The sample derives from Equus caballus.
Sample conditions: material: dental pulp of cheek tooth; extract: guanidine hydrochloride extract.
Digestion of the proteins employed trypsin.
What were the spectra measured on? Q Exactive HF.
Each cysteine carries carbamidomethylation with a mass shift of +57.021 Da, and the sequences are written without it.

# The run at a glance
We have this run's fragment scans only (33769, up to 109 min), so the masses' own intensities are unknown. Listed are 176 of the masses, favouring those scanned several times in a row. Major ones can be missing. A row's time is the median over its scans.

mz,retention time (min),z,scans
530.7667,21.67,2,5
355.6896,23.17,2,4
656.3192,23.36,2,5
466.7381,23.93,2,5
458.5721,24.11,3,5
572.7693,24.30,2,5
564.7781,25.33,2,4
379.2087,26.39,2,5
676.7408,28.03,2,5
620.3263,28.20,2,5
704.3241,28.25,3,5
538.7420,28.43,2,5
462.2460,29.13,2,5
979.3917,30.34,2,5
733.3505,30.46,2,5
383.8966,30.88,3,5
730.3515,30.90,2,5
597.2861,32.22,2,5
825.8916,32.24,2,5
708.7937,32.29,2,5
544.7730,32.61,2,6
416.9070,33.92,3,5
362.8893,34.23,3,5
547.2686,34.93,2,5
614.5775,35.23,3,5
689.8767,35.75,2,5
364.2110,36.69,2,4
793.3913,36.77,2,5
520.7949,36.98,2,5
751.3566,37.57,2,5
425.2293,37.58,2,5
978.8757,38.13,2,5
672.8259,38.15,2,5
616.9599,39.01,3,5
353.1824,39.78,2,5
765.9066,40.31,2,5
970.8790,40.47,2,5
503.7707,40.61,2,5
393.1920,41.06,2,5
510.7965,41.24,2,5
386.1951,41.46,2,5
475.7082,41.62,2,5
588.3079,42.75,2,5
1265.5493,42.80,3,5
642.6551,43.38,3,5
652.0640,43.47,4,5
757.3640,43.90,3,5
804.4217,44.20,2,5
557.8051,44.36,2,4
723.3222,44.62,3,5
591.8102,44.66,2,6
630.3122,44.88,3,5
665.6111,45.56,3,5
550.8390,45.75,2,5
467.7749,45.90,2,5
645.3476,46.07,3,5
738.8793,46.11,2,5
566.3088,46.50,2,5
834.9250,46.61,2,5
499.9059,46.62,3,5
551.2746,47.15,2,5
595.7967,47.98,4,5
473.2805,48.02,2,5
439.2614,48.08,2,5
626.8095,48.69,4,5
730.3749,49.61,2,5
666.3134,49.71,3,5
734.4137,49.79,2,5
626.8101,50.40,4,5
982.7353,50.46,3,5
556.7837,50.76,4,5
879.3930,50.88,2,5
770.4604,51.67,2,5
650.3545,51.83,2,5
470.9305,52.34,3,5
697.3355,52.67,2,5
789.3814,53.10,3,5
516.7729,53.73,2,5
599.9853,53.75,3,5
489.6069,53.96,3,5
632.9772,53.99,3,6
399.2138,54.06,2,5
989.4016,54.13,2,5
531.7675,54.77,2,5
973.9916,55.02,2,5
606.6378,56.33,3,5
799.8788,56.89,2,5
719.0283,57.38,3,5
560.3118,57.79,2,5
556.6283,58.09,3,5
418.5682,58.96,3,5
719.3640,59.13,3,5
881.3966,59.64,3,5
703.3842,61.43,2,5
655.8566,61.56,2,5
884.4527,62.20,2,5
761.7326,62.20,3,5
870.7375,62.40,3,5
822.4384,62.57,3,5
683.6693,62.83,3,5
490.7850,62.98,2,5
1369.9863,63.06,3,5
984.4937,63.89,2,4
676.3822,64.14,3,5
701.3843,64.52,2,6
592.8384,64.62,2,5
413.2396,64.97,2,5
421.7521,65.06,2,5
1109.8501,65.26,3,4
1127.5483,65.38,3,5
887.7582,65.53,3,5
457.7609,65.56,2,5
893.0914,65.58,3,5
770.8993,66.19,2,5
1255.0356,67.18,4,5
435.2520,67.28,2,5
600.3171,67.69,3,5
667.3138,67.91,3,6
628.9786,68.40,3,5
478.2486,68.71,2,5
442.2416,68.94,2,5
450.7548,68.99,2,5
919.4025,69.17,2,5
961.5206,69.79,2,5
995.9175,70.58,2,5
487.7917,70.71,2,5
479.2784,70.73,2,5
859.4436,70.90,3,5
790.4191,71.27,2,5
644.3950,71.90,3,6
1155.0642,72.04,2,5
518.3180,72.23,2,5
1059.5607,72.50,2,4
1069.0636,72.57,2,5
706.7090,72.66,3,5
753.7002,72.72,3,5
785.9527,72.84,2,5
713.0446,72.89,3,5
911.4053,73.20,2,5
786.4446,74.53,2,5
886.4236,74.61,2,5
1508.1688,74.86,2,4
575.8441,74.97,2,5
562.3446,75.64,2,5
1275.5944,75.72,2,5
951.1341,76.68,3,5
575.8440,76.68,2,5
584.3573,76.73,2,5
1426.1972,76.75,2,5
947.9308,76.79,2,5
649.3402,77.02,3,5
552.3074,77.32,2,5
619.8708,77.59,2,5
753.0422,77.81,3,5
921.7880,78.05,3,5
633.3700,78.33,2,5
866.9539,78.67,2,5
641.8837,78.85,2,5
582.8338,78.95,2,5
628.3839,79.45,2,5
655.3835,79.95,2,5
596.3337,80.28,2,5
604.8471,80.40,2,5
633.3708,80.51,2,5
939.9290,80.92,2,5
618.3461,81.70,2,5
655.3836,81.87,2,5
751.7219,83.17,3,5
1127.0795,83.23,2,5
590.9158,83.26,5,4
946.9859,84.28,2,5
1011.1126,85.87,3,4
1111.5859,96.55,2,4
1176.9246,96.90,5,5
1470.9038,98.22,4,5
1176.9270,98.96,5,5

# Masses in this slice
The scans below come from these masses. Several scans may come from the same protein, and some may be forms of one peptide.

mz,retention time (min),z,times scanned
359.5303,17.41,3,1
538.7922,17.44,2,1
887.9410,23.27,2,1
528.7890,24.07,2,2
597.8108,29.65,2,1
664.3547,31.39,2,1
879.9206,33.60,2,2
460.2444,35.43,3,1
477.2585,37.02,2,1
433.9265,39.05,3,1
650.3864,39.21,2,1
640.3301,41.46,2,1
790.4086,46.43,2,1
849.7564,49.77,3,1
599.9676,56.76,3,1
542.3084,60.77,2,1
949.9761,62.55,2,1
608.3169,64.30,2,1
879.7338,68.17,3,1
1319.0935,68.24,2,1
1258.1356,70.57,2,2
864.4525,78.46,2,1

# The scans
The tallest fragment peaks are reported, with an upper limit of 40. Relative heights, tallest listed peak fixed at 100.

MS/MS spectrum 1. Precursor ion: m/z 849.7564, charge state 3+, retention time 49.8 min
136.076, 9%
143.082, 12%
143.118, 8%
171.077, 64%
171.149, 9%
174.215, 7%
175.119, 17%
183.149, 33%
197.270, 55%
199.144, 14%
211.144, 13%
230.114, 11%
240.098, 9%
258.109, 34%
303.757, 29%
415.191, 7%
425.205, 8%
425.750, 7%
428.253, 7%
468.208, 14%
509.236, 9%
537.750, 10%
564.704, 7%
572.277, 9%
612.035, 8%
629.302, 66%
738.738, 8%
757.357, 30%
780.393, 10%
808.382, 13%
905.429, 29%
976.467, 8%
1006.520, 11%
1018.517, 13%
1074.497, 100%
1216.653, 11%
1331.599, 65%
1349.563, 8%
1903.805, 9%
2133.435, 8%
Peaks accounted for: 175.119 [y1], 572.277 [y5], 629.302 [y6], 757.357 [y7], 1074.497 [y10], 537.750 [y10²⁺], 1331.599 [y13], 199.144 [b2], 1216.653 [b13], 171.149 [a2], 143.082 [int. P[Oxidation]G-CO], 171.077 [int. P[Oxidation]G], 183.149 [int. PL-CO], 211.144 [int. PL], 240.098 [int. GAE-H2O], 258.109 [int. GAE], 468.208 [int. PP[Oxidation]GAE], 509.236 [int. P[Oxidation]GPP[Oxidation]GA]
Possible peptides: {"VVPLP[Oxidation]GPP[Oxidation]GAEGLP[Oxidation]GSP[Oxidation]GFQGPQGDR": "30%"}
Protein: Collagen type IV alpha 1 chain (COL4A1, A0A9L0SYP8), if the peptide is right

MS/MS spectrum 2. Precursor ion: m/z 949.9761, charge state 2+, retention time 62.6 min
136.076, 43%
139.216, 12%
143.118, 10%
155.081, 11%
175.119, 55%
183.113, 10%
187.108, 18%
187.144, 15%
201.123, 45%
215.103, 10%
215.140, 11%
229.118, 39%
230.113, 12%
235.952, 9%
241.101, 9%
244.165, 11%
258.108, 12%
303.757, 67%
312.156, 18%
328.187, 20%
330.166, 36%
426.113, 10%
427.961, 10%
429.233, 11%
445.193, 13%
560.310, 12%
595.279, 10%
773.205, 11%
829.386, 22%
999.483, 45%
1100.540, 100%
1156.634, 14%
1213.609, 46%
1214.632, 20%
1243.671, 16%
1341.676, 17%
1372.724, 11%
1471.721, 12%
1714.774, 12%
Peaks accounted for: 175.119 [y1], 595.279 [y4], 829.386 [y6], 999.483 [y8], 1100.540 [y9], 1213.609 [y10], 1341.676 [y11], 215.140 [b2], 330.166 [b3], 429.233 [b4], 312.156 [b3-H2O], 187.144 [a2], 183.113 [int. LS-H2O], 187.108 [int. DV-CO], 201.123 [int. LS], 215.103 [int. DV], 229.118 [int. VE], 230.113 [int. EQ-CO], 258.108 [int. EQ], 445.193 [int. TDVE], 136.076 [Y immonium]
Possible peptides: {"ITDVEQITGLSFYQER": "99%"}
Protein: Ectonucleotide pyrophosphatase/phosphodiesterase family member 1 (ENPP1, A0A9L0T152)

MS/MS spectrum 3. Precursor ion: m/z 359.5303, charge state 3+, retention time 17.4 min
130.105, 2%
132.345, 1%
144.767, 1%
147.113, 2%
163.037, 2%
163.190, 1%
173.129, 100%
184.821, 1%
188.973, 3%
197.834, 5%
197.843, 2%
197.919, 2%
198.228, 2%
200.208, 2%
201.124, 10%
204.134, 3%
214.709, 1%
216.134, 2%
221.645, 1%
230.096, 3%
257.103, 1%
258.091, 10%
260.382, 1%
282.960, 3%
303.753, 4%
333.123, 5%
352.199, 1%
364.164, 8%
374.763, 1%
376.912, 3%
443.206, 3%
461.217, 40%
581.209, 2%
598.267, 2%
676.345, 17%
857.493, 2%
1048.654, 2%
Peaks accounted for: 147.113 [y1], 204.134 [y2], 364.164 [y3], 461.217 [y4], 676.345 [y6], 201.124 [b2], 443.206 [y4-H2O], 173.129 [a2], 216.134 [int. SK], 230.096 [int. PC-CO], 258.091 [int. PC]
Possible peptides: {"TVTVSKPCGK": "99%"}
Protein: Pleiotrophin (PTN, A0A3Q2H233)

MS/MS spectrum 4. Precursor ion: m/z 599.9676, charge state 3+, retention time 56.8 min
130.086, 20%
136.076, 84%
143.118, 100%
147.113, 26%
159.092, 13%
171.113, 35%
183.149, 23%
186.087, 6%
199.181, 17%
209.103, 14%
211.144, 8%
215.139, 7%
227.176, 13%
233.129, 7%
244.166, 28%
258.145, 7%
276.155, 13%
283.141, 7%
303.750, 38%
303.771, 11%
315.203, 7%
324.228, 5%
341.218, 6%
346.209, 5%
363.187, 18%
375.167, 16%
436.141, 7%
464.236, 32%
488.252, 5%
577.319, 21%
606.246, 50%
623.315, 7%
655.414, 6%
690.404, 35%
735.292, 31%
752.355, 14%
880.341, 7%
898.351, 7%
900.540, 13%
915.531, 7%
Peaks accounted for: 147.113 [y1], 276.155 [y2], 363.187 [y3], 464.236 [y4], 577.319 [y5], 690.404 [y6], 900.540 [y8], 171.113 [b2], 606.246 [b6], 735.292 [b7], 898.351 [b8], 130.086 [y1-NH3], 258.145 [y2-H2O], 880.341 [b8-H2O], 143.118 [a2], 183.149 [int. PI-CO], 186.087 [int. GQ], 199.181 [int. IL-CO], 211.144 [int. PI], 215.139 [int. LT], 227.176 [int. IL], 283.141 [int. PGQ], 324.228 [int. PIL], 436.141 [int. E[Cation:Al]PGQ], 136.076 [Y immonium]
Possible peptides: {"GLEPGQEYPILLTSEK with an aluminium ion in place of three protons (+23.958 Da) (unlocalised)": "90%"}
Protein: Tenascin (TNC, A0A3Q2HD92)

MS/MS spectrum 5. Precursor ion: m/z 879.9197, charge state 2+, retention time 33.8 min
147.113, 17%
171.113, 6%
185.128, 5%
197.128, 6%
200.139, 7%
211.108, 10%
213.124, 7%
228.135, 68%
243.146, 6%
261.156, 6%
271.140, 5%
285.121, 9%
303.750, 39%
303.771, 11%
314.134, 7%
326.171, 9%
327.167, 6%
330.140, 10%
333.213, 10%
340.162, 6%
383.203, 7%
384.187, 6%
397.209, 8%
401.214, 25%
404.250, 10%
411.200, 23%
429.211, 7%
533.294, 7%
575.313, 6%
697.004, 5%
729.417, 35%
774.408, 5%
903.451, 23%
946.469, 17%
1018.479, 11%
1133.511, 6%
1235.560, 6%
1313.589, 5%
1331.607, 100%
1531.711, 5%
Peaks accounted for: 147.113 [y1], 333.213 [y3], 404.250 [y4], 533.294 [y5], 729.417 [y7], 946.469 [y9], 1531.711 [y14], 228.135 [b2], 211.108 [b2-NH3], 200.139 [a2], 326.171 [int. PVE], 397.209 [int. PVEA]
Possible peptides: {"VQVQDNEGCPVEASVK": "90%"}
Protein: Filamin A (FLNA, F7BH02)

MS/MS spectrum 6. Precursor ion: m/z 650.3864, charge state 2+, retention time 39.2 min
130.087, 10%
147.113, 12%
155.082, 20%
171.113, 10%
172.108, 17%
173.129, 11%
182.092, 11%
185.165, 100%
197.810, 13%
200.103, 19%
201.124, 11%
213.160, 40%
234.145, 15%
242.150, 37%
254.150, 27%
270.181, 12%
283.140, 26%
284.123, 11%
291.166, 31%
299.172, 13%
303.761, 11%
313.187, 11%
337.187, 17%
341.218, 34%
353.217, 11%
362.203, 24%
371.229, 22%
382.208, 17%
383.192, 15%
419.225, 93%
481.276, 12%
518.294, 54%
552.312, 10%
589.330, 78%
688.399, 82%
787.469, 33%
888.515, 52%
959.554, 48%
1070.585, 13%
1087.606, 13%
Peaks accounted for: 147.113 [y1], 234.145 [y2], 291.166 [y3], 362.203 [y4], 419.225 [y5], 518.294 [y6], 589.330 [y7], 688.399 [y8], 787.469 [y9], 888.515 [y10], 959.554 [y11], 1087.606 [y12], 213.160 [b2], 341.218 [b3], 130.087 [y1-NH3], 1070.585 [y12-NH3], 185.165 [a2], 171.113 [int. VA], 172.108 [int. QA-CO], 173.129 [int. TV-CO], 200.103 [int. QA], 201.124 [int. TV], 242.150 [int. LQ], 270.181 [int. VVA], 299.172 [int. AVGA], 313.187 [int. LQA], 371.229 [int. ATVV]
Possible peptides: {"VLQATVVAVGAGSK": "99%"}
Protein: 10 kDa heat shock protein, mitochondrial (HSPE1, A0A9L0SWR6)

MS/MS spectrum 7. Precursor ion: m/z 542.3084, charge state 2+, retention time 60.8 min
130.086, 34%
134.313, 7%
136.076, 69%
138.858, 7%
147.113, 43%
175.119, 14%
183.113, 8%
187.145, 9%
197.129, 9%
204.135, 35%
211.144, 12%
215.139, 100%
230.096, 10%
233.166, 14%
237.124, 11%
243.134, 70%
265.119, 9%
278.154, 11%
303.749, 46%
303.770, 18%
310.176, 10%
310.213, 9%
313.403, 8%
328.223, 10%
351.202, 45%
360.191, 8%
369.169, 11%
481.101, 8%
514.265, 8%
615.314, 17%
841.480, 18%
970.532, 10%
Peaks accounted for: 147.113 [y1], 204.135 [y2], 351.202 [y3], 514.265 [y4], 615.314 [y5], 841.480 [y7], 970.532 [y8], 243.134 [b2], 130.086 [y1-NH3], 215.139 [a2], 328.223 [a3], 237.124 [int. TY-CO], 265.119 [int. TY], 136.076 [Y immonium]
Possible peptides: {"IELLTYFGK": "99%"}
Protein: 2',3'-cyclic-nucleotide 3'-phosphodiesterase (CNP, A0A5F5PLR4)

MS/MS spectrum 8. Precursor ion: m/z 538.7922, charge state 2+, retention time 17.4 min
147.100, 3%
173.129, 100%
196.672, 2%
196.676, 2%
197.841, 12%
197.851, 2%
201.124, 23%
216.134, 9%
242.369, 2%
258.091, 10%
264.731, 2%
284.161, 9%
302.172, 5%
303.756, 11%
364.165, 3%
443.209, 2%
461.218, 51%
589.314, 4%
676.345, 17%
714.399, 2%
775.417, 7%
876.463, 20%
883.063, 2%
The same neutral mass as scan 3, in a different charge state and at about the same time. The peaks in common include that scan's b2, y3, y4 and y6.
Peaks accounted for: 364.165 [y3], 461.218 [y4], 589.314 [y5], 676.345 [y6], 775.417 [y7], 876.463 [y8], 201.124 [b2], 302.172 [b3], 443.209 [y4-H2O], 284.161 [b3-H2O], 173.129 [a2], 216.134 [int. SK], 258.091 [int. PC]
Possible peptides: {"TVTVSKPCGK": "99%"}
Protein: Pleiotrophin (PTN, A0A3Q2H233)

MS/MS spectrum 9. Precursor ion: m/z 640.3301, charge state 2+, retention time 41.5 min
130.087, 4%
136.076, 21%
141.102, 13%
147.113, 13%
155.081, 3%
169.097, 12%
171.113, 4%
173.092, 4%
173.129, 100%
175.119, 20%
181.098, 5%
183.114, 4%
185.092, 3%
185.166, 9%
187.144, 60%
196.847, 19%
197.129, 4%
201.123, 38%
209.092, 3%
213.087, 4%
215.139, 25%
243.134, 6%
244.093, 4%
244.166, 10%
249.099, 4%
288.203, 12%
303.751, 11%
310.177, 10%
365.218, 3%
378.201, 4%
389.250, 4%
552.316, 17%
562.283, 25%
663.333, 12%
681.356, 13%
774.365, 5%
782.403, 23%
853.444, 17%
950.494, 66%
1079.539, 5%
Peaks accounted for: 175.119 [y1], 288.203 [y2], 389.250 [y3], 552.316 [y4], 681.356 [y5], 782.403 [y6], 853.444 [y7], 950.494 [y8], 1079.539 [y9], 201.123 [b2], 183.114 [b2-H2O], 173.129 [a2], 141.102 [int. PA-CO], 155.081 [int. AT-H2O], 169.097 [int. PA], 173.092 [int. AT], 187.144 [int. TL-CO], 197.129 [int. TL-H2O], 215.139 [int. TL], 243.134 [int. LE], 378.201 [int. YTL], 136.076 [Y immonium]
Possible peptides: {"SLEPATEYTLR": "99%"}
Protein: Tenascin (TNC, A0A3Q2HD92)

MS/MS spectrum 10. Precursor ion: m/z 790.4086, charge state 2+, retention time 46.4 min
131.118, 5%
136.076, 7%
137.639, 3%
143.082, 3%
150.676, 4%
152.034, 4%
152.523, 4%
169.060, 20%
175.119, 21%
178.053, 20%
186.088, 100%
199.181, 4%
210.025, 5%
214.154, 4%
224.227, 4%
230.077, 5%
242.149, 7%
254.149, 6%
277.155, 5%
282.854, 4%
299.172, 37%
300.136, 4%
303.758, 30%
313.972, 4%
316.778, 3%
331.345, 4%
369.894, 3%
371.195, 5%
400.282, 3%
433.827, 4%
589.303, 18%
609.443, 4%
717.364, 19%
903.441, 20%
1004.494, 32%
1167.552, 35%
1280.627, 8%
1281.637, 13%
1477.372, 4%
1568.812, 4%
Peaks accounted for: none
Possible peptides: no confident match

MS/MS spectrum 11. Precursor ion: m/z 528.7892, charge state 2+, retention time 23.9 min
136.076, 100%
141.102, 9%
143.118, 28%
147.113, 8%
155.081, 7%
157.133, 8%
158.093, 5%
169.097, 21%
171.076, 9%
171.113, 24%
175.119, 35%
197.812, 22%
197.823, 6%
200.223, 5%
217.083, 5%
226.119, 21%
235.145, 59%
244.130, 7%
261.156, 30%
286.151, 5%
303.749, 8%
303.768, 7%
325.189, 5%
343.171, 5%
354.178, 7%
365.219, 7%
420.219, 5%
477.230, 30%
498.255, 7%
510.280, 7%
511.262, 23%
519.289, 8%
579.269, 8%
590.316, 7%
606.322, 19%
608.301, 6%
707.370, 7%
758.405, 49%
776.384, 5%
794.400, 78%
Peaks accounted for: 147.113 [y1], 261.156 [y2], 477.230 [y4], 590.316 [y5], 758.405 [y7], 171.113 [b2], 244.130 [y2-NH3], 143.118 [a2], 498.255 [int. PAITD]
Possible peptides: {"VAQPAITDNK": "99%"}
Protein: Filamin A (FLNA, F7BH02)
Further peaks fit a co-eluting peptide: VYSTSVTGSR, 2+, precursor 528.77. Ions: 175.119 [y1], 420.219 [y4], 519.289 [y5], 606.322 [y6], 707.370 [y7], 794.400 [y8]

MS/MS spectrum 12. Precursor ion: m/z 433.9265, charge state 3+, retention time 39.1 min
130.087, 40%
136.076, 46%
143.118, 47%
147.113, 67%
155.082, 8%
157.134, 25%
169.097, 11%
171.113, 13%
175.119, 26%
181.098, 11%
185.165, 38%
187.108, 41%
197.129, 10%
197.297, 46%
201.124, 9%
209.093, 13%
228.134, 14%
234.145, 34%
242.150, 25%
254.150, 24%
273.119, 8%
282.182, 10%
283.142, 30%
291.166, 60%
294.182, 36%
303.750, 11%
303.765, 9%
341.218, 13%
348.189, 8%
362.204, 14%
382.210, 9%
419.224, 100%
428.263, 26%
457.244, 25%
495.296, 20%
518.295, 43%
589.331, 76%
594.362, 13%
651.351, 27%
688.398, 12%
Same neutral mass as scan 6, in a different charge state and at about the same time. The peaks in common include that scan's y1, y2, y3, y4, y5, y6, y7 and y8.
Peaks accounted for: 147.113 [y1], 234.145 [y2], 291.166 [y3], 362.204 [y4], 419.224 [y5], 518.295 [y6], 589.331 [y7], 688.398 [y8], 341.218 [b3], 130.087 [y1-NH3], 495.296 [b5-H2O], 594.362 [b6-H2O], 185.165 [a2], 143.118 [int. VA-CO], 171.113 [int. VA], 201.124 [int. TV], 228.134 [int. AVG], 242.150 [int. LQ], 273.119 [int. GAGS]
Possible peptides: {"VLQATVVAVGAGSK": "99%"}
Protein: 10 kDa heat shock protein, mitochondrial (HSPE1, A0A9L0SWR6)

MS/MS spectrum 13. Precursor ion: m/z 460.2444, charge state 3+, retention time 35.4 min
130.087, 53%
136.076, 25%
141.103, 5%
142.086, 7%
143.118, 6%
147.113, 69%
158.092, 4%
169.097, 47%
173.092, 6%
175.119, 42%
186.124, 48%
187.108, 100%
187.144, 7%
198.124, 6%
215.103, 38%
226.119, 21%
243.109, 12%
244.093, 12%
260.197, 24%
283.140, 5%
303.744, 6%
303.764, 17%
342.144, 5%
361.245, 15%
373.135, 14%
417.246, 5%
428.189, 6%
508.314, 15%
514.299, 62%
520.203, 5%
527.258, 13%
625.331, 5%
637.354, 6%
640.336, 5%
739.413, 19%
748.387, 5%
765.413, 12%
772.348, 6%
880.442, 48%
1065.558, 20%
Peaks accounted for: 147.113 [y1], 260.197 [y2], 361.245 [y3], 508.314 [y4], 637.354 [y5], 765.413 [y6], 880.442 [y7], 1065.558 [y9], 640.336 [y11²⁺], 215.103 [b2], 130.087 [y1-NH3], 748.387 [y6-NH3], 187.108 [a2], 186.124 [int. GK], 244.093 [int. DQ], 373.135 [int. DQE], 520.203 [int. DQEF]
Possible peptides: {"VDVGKDQEFTIK": "99%"}
Protein: Filamin A (FLNA, F7BH02)

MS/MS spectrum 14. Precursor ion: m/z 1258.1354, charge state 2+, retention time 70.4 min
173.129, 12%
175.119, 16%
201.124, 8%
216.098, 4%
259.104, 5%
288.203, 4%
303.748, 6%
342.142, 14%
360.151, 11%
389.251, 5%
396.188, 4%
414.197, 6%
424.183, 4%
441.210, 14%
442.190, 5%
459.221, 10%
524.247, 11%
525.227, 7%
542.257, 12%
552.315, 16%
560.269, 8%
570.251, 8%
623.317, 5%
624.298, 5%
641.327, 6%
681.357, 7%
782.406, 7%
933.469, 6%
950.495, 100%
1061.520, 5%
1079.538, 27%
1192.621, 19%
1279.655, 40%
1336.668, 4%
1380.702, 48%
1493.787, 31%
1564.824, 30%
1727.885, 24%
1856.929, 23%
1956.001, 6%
Against scan 9, the neutral mass is about 1235.61 Da heavier. The peaks in common include that scan's y1, y2, y3, y4, y5, y6, y8 and y9.
Peaks accounted for: 175.119 [y1], 288.203 [y2], 389.251 [y3], 552.315 [y4], 681.357 [y5], 782.406 [y6], 950.495 [y8], 1079.538 [y9], 1192.621 [y10], 1279.655 [y11], 1380.702 [y12], 1493.787 [y13], 1564.824 [y14], 1727.885 [y15], 1856.929 [y16], 1956.001 [y17], 201.124 [b2], 459.221 [b5], 560.269 [b6], 933.469 [y8-NH3], 1061.520 [y9-H2O], 441.210 [b5-H2O], 442.190 [b5-NH3], 542.257 [b6-H2O], 641.327 [b7-H2O], 173.129 [a2], 216.098 [int. NT], 259.104 [int. SGN], 360.151 [int. SGNT]
Possible peptides: {"TVSGNTVEYALTSLEPATEYTLR": "99%"}
Protein: Tenascin (TNC, A0A3Q2HD92)

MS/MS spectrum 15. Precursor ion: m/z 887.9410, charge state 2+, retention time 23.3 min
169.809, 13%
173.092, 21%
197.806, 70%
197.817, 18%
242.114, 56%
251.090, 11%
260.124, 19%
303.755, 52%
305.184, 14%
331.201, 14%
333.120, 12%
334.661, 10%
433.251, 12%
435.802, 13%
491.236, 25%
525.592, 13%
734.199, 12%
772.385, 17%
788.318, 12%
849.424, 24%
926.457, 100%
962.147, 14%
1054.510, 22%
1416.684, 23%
Peaks accounted for: 305.184 [y3], 772.385 [y8], 926.457 [y10], 1054.510 [y12], 1416.684 [y15], 173.092 [b2], 260.124 [b3], 849.424 [b9], 242.114 [b3-H2O], 491.236 [int. PQHGA]
Possible peptides: {"TASVPQHGAPGPGPTDASK": "90%"}
Protein: Filamin A (FLNA, F7BH02)

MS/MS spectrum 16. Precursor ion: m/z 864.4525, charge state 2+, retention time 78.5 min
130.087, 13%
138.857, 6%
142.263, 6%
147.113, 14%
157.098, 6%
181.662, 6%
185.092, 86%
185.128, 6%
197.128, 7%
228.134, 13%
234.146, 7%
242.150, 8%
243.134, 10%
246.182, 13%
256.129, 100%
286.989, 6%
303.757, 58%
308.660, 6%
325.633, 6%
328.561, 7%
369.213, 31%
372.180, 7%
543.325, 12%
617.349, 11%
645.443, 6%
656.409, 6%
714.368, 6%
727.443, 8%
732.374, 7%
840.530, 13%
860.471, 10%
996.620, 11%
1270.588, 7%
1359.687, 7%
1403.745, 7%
Peaks accounted for: 147.113 [y1], 246.182 [y2], 617.349 [y5], 732.374 [y6], 860.471 [y7], 1359.687 [y11], 185.092 [b2], 256.129 [b3], 369.213 [b4], 130.087 [y1-NH3], 714.368 [y6-H2O], 157.098 [a2], 228.134 [a3], 185.128 [int. AL], 242.150 [int. LQ], 243.134 [int. LE], 372.180 [int. LEE]
Possible peptides: {"[Acetyl]-AAALEELQKDLEEVK": "90%"}
Protein: Calcyclin-binding protein (CACYBP, A0A9L0SIR0)

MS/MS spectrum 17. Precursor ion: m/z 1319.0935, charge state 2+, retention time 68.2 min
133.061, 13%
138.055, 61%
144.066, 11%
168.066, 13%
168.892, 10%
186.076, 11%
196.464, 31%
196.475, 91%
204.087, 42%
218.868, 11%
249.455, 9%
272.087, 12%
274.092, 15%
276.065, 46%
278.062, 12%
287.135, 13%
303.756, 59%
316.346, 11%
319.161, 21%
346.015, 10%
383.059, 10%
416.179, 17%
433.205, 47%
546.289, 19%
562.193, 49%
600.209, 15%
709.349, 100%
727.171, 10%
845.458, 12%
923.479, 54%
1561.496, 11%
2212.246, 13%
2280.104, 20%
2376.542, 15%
Peaks accounted for: 319.161 [y3], 433.205 [y4], 546.289 [y5], 709.349 [y6], 923.479 [y8], 276.065 [b2], 562.193 [b5], 416.179 [y4-NH3], 287.135 [int. SQA]
Possible peptides: {"DCSQAMLNGDTTSGLYTIYLNGDK": "90%"}
Protein: Tenascin (TNC, A0A3Q2HD92)

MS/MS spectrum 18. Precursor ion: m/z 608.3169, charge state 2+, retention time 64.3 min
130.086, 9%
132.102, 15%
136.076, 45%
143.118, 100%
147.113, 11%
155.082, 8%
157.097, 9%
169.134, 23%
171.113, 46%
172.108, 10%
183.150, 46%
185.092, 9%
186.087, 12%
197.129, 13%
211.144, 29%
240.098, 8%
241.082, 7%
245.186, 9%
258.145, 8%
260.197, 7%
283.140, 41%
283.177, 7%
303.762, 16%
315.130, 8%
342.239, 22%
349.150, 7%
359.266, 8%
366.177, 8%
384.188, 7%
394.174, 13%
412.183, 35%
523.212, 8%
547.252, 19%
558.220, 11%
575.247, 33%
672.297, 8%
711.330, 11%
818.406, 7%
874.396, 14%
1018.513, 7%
Peaks accounted for: 132.102 [y1], 245.186 [y2], 342.239 [y3], 171.113 [b2], 711.330 [b7], 874.396 [b8], 143.118 [a2], 283.140 [int. PGQ], 315.130 [int. GQE], 412.183 [int. EPGQ], 575.247 [int. PGQEY], 672.297 [int. PGQEYP], 136.076 [Y immonium]
Possible peptides: {"GLEPGQEYPIL": "99%"}
Protein: Tenascin (TNC, A0A3Q2HD92)

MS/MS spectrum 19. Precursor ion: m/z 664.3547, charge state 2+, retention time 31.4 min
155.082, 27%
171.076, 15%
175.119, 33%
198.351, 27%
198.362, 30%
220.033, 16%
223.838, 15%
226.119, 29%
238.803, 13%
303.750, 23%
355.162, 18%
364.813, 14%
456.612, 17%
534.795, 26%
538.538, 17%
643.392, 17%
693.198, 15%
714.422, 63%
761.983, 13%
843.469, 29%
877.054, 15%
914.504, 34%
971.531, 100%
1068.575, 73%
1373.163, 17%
Peaks accounted for: 175.119 [y1], 643.392 [y5], 714.422 [y6], 843.469 [y7], 914.504 [y8], 971.531 [y9], 1068.575 [y10], 534.795 [y10²⁺], 155.082 [int. PG], 226.119 [int. PGA], 355.162 [int. PGAE]
Possible peptides: {"ASTPGAEAQIQVR": "99%"}
Protein: Anion exchange protein (SLC4A1, Q2Z1P9)

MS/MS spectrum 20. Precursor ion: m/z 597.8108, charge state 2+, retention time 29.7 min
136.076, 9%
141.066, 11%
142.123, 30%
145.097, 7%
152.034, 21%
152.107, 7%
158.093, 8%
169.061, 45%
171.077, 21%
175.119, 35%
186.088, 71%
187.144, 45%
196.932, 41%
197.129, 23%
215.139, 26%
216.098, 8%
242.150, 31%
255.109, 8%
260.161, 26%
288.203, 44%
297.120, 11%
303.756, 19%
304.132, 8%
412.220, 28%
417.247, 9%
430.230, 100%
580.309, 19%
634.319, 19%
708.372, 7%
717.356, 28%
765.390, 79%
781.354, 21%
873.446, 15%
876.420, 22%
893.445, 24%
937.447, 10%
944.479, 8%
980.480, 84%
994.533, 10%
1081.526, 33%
Peaks accounted for: 175.119 [y1], 288.203 [y2], 417.247 [y3], 580.309 [y4], 708.372 [y5], 765.390 [y6], 893.445 [y7], 980.480 [y8], 1081.526 [y9], 215.139 [b2], 430.230 [b4], 158.093 [y1-NH3], 876.420 [y7-NH3], 197.129 [b2-H2O], 412.220 [b4-H2O], 187.144 [a2], 186.088 [int. QG], 216.098 [int. SQ], 136.076 [Y immonium]
Possible peptides: {"ITSQGQYELR": "99%"}
Protein: Tenascin (TNC, A0A3Q2HD92)

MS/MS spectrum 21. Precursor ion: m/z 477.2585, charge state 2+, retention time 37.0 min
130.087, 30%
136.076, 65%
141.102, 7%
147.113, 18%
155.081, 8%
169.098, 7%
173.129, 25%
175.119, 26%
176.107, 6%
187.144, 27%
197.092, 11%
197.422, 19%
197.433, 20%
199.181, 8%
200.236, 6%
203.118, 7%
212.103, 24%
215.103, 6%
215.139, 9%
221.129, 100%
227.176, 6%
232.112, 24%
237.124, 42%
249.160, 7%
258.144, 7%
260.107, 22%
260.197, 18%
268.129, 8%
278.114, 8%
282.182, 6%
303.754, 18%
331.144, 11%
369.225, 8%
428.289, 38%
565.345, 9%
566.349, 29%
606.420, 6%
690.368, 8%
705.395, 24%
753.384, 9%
Peaks accounted for: none
Possible peptides: no peptide assigned

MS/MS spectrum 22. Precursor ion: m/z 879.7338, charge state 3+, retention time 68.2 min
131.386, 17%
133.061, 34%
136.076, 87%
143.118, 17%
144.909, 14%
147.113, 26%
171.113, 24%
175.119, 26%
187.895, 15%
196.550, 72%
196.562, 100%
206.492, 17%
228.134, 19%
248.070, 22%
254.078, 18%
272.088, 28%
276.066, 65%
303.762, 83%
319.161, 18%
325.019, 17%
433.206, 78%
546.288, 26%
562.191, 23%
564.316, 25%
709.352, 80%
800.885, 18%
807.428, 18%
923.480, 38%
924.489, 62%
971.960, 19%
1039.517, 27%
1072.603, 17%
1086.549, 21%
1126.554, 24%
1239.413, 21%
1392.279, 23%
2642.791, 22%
Same neutral mass as scan 17, in a different charge state and at about the same time. Recurring here: that scan's b2, b5, y3, y4, y5, y6 and y8.
Peaks accounted for: 147.113 [y1], 319.161 [y3], 433.206 [y4], 546.288 [y5], 709.352 [y6], 923.480 [y8], 1086.549 [y9], 276.066 [b2], 562.191 [b5], 248.070 [a2], 136.076 [Y immonium]
Possible peptides: {"DCSQAMLNGDTTSGLYTIYLNGDK": "90%"}
Protein: Tenascin (TNC, A0A3Q2HD92)

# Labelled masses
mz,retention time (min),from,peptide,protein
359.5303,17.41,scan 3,TVTVSKPCGK,PTN
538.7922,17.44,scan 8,TVTVSKPCGK,PTN
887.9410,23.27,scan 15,TASVPQHGAPGPGPTDASK,FLNA
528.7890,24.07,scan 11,VAQPAITDNK,FLNA
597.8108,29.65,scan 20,ITSQGQYELR,TNC
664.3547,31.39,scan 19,ASTPGAEAQIQVR,SLC4A1
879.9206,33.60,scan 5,VQVQDNEGCPVEASVK,FLNA
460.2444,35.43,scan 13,VDVGKDQEFTIK,FLNA
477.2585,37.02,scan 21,not assigned,-
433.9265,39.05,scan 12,VLQATVVAVGAGSK,HSPE1
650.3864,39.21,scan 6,VLQATVVAVGAGSK,HSPE1
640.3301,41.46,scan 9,SLEPATEYTLR,TNC
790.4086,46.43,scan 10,not assigned,-
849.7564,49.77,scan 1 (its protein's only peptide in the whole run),VVPLP[Oxidation]GPP[Oxidation]GAEGLP[Oxidation]GSP[Oxidation]GFQGPQGDR (only a guess),"COL4A1, if the peptide is right (rests on one peptide)"
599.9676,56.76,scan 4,"GLEPGQEYPILLTSEK, carrying an aluminium ion in place of three protons (+23.958 Da) at an undetermined site",TNC
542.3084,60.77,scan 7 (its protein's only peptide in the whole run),IELLTYFGK,CNP (rests on one peptide)
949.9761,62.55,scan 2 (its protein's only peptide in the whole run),ITDVEQITGLSFYQER,ENPP1 (rests on one peptide)
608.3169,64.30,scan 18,GLEPGQEYPIL,TNC
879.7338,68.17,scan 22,DCSQAMLNGDTTSGLYTIYLNGDK,TNC
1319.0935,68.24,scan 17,DCSQAMLNGDTTSGLYTIYLNGDK,TNC
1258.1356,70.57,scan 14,TVSGNTVEYALTSLEPATEYTLR,TNC
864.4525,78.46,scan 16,[Acetyl]-AAALEELQKDLEEVK,CACYBP

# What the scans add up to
- Scans 4, 9, 14, 17, 18, 20 and 22: 6 peptides of Tenascin (TNC, A0A3Q2HD92). These scans cover residues 1042-1057, 2027-2049, 2166-2189 and 2247-2256 of its 2384 residues.
- Scans 5, 11, 13 and 15: 4 peptides of Filamin A (FLNA, F7BH02). These scans cover residues 709-724, 983-994, 1815-1824 and 2541-2559 of its 2647 residues.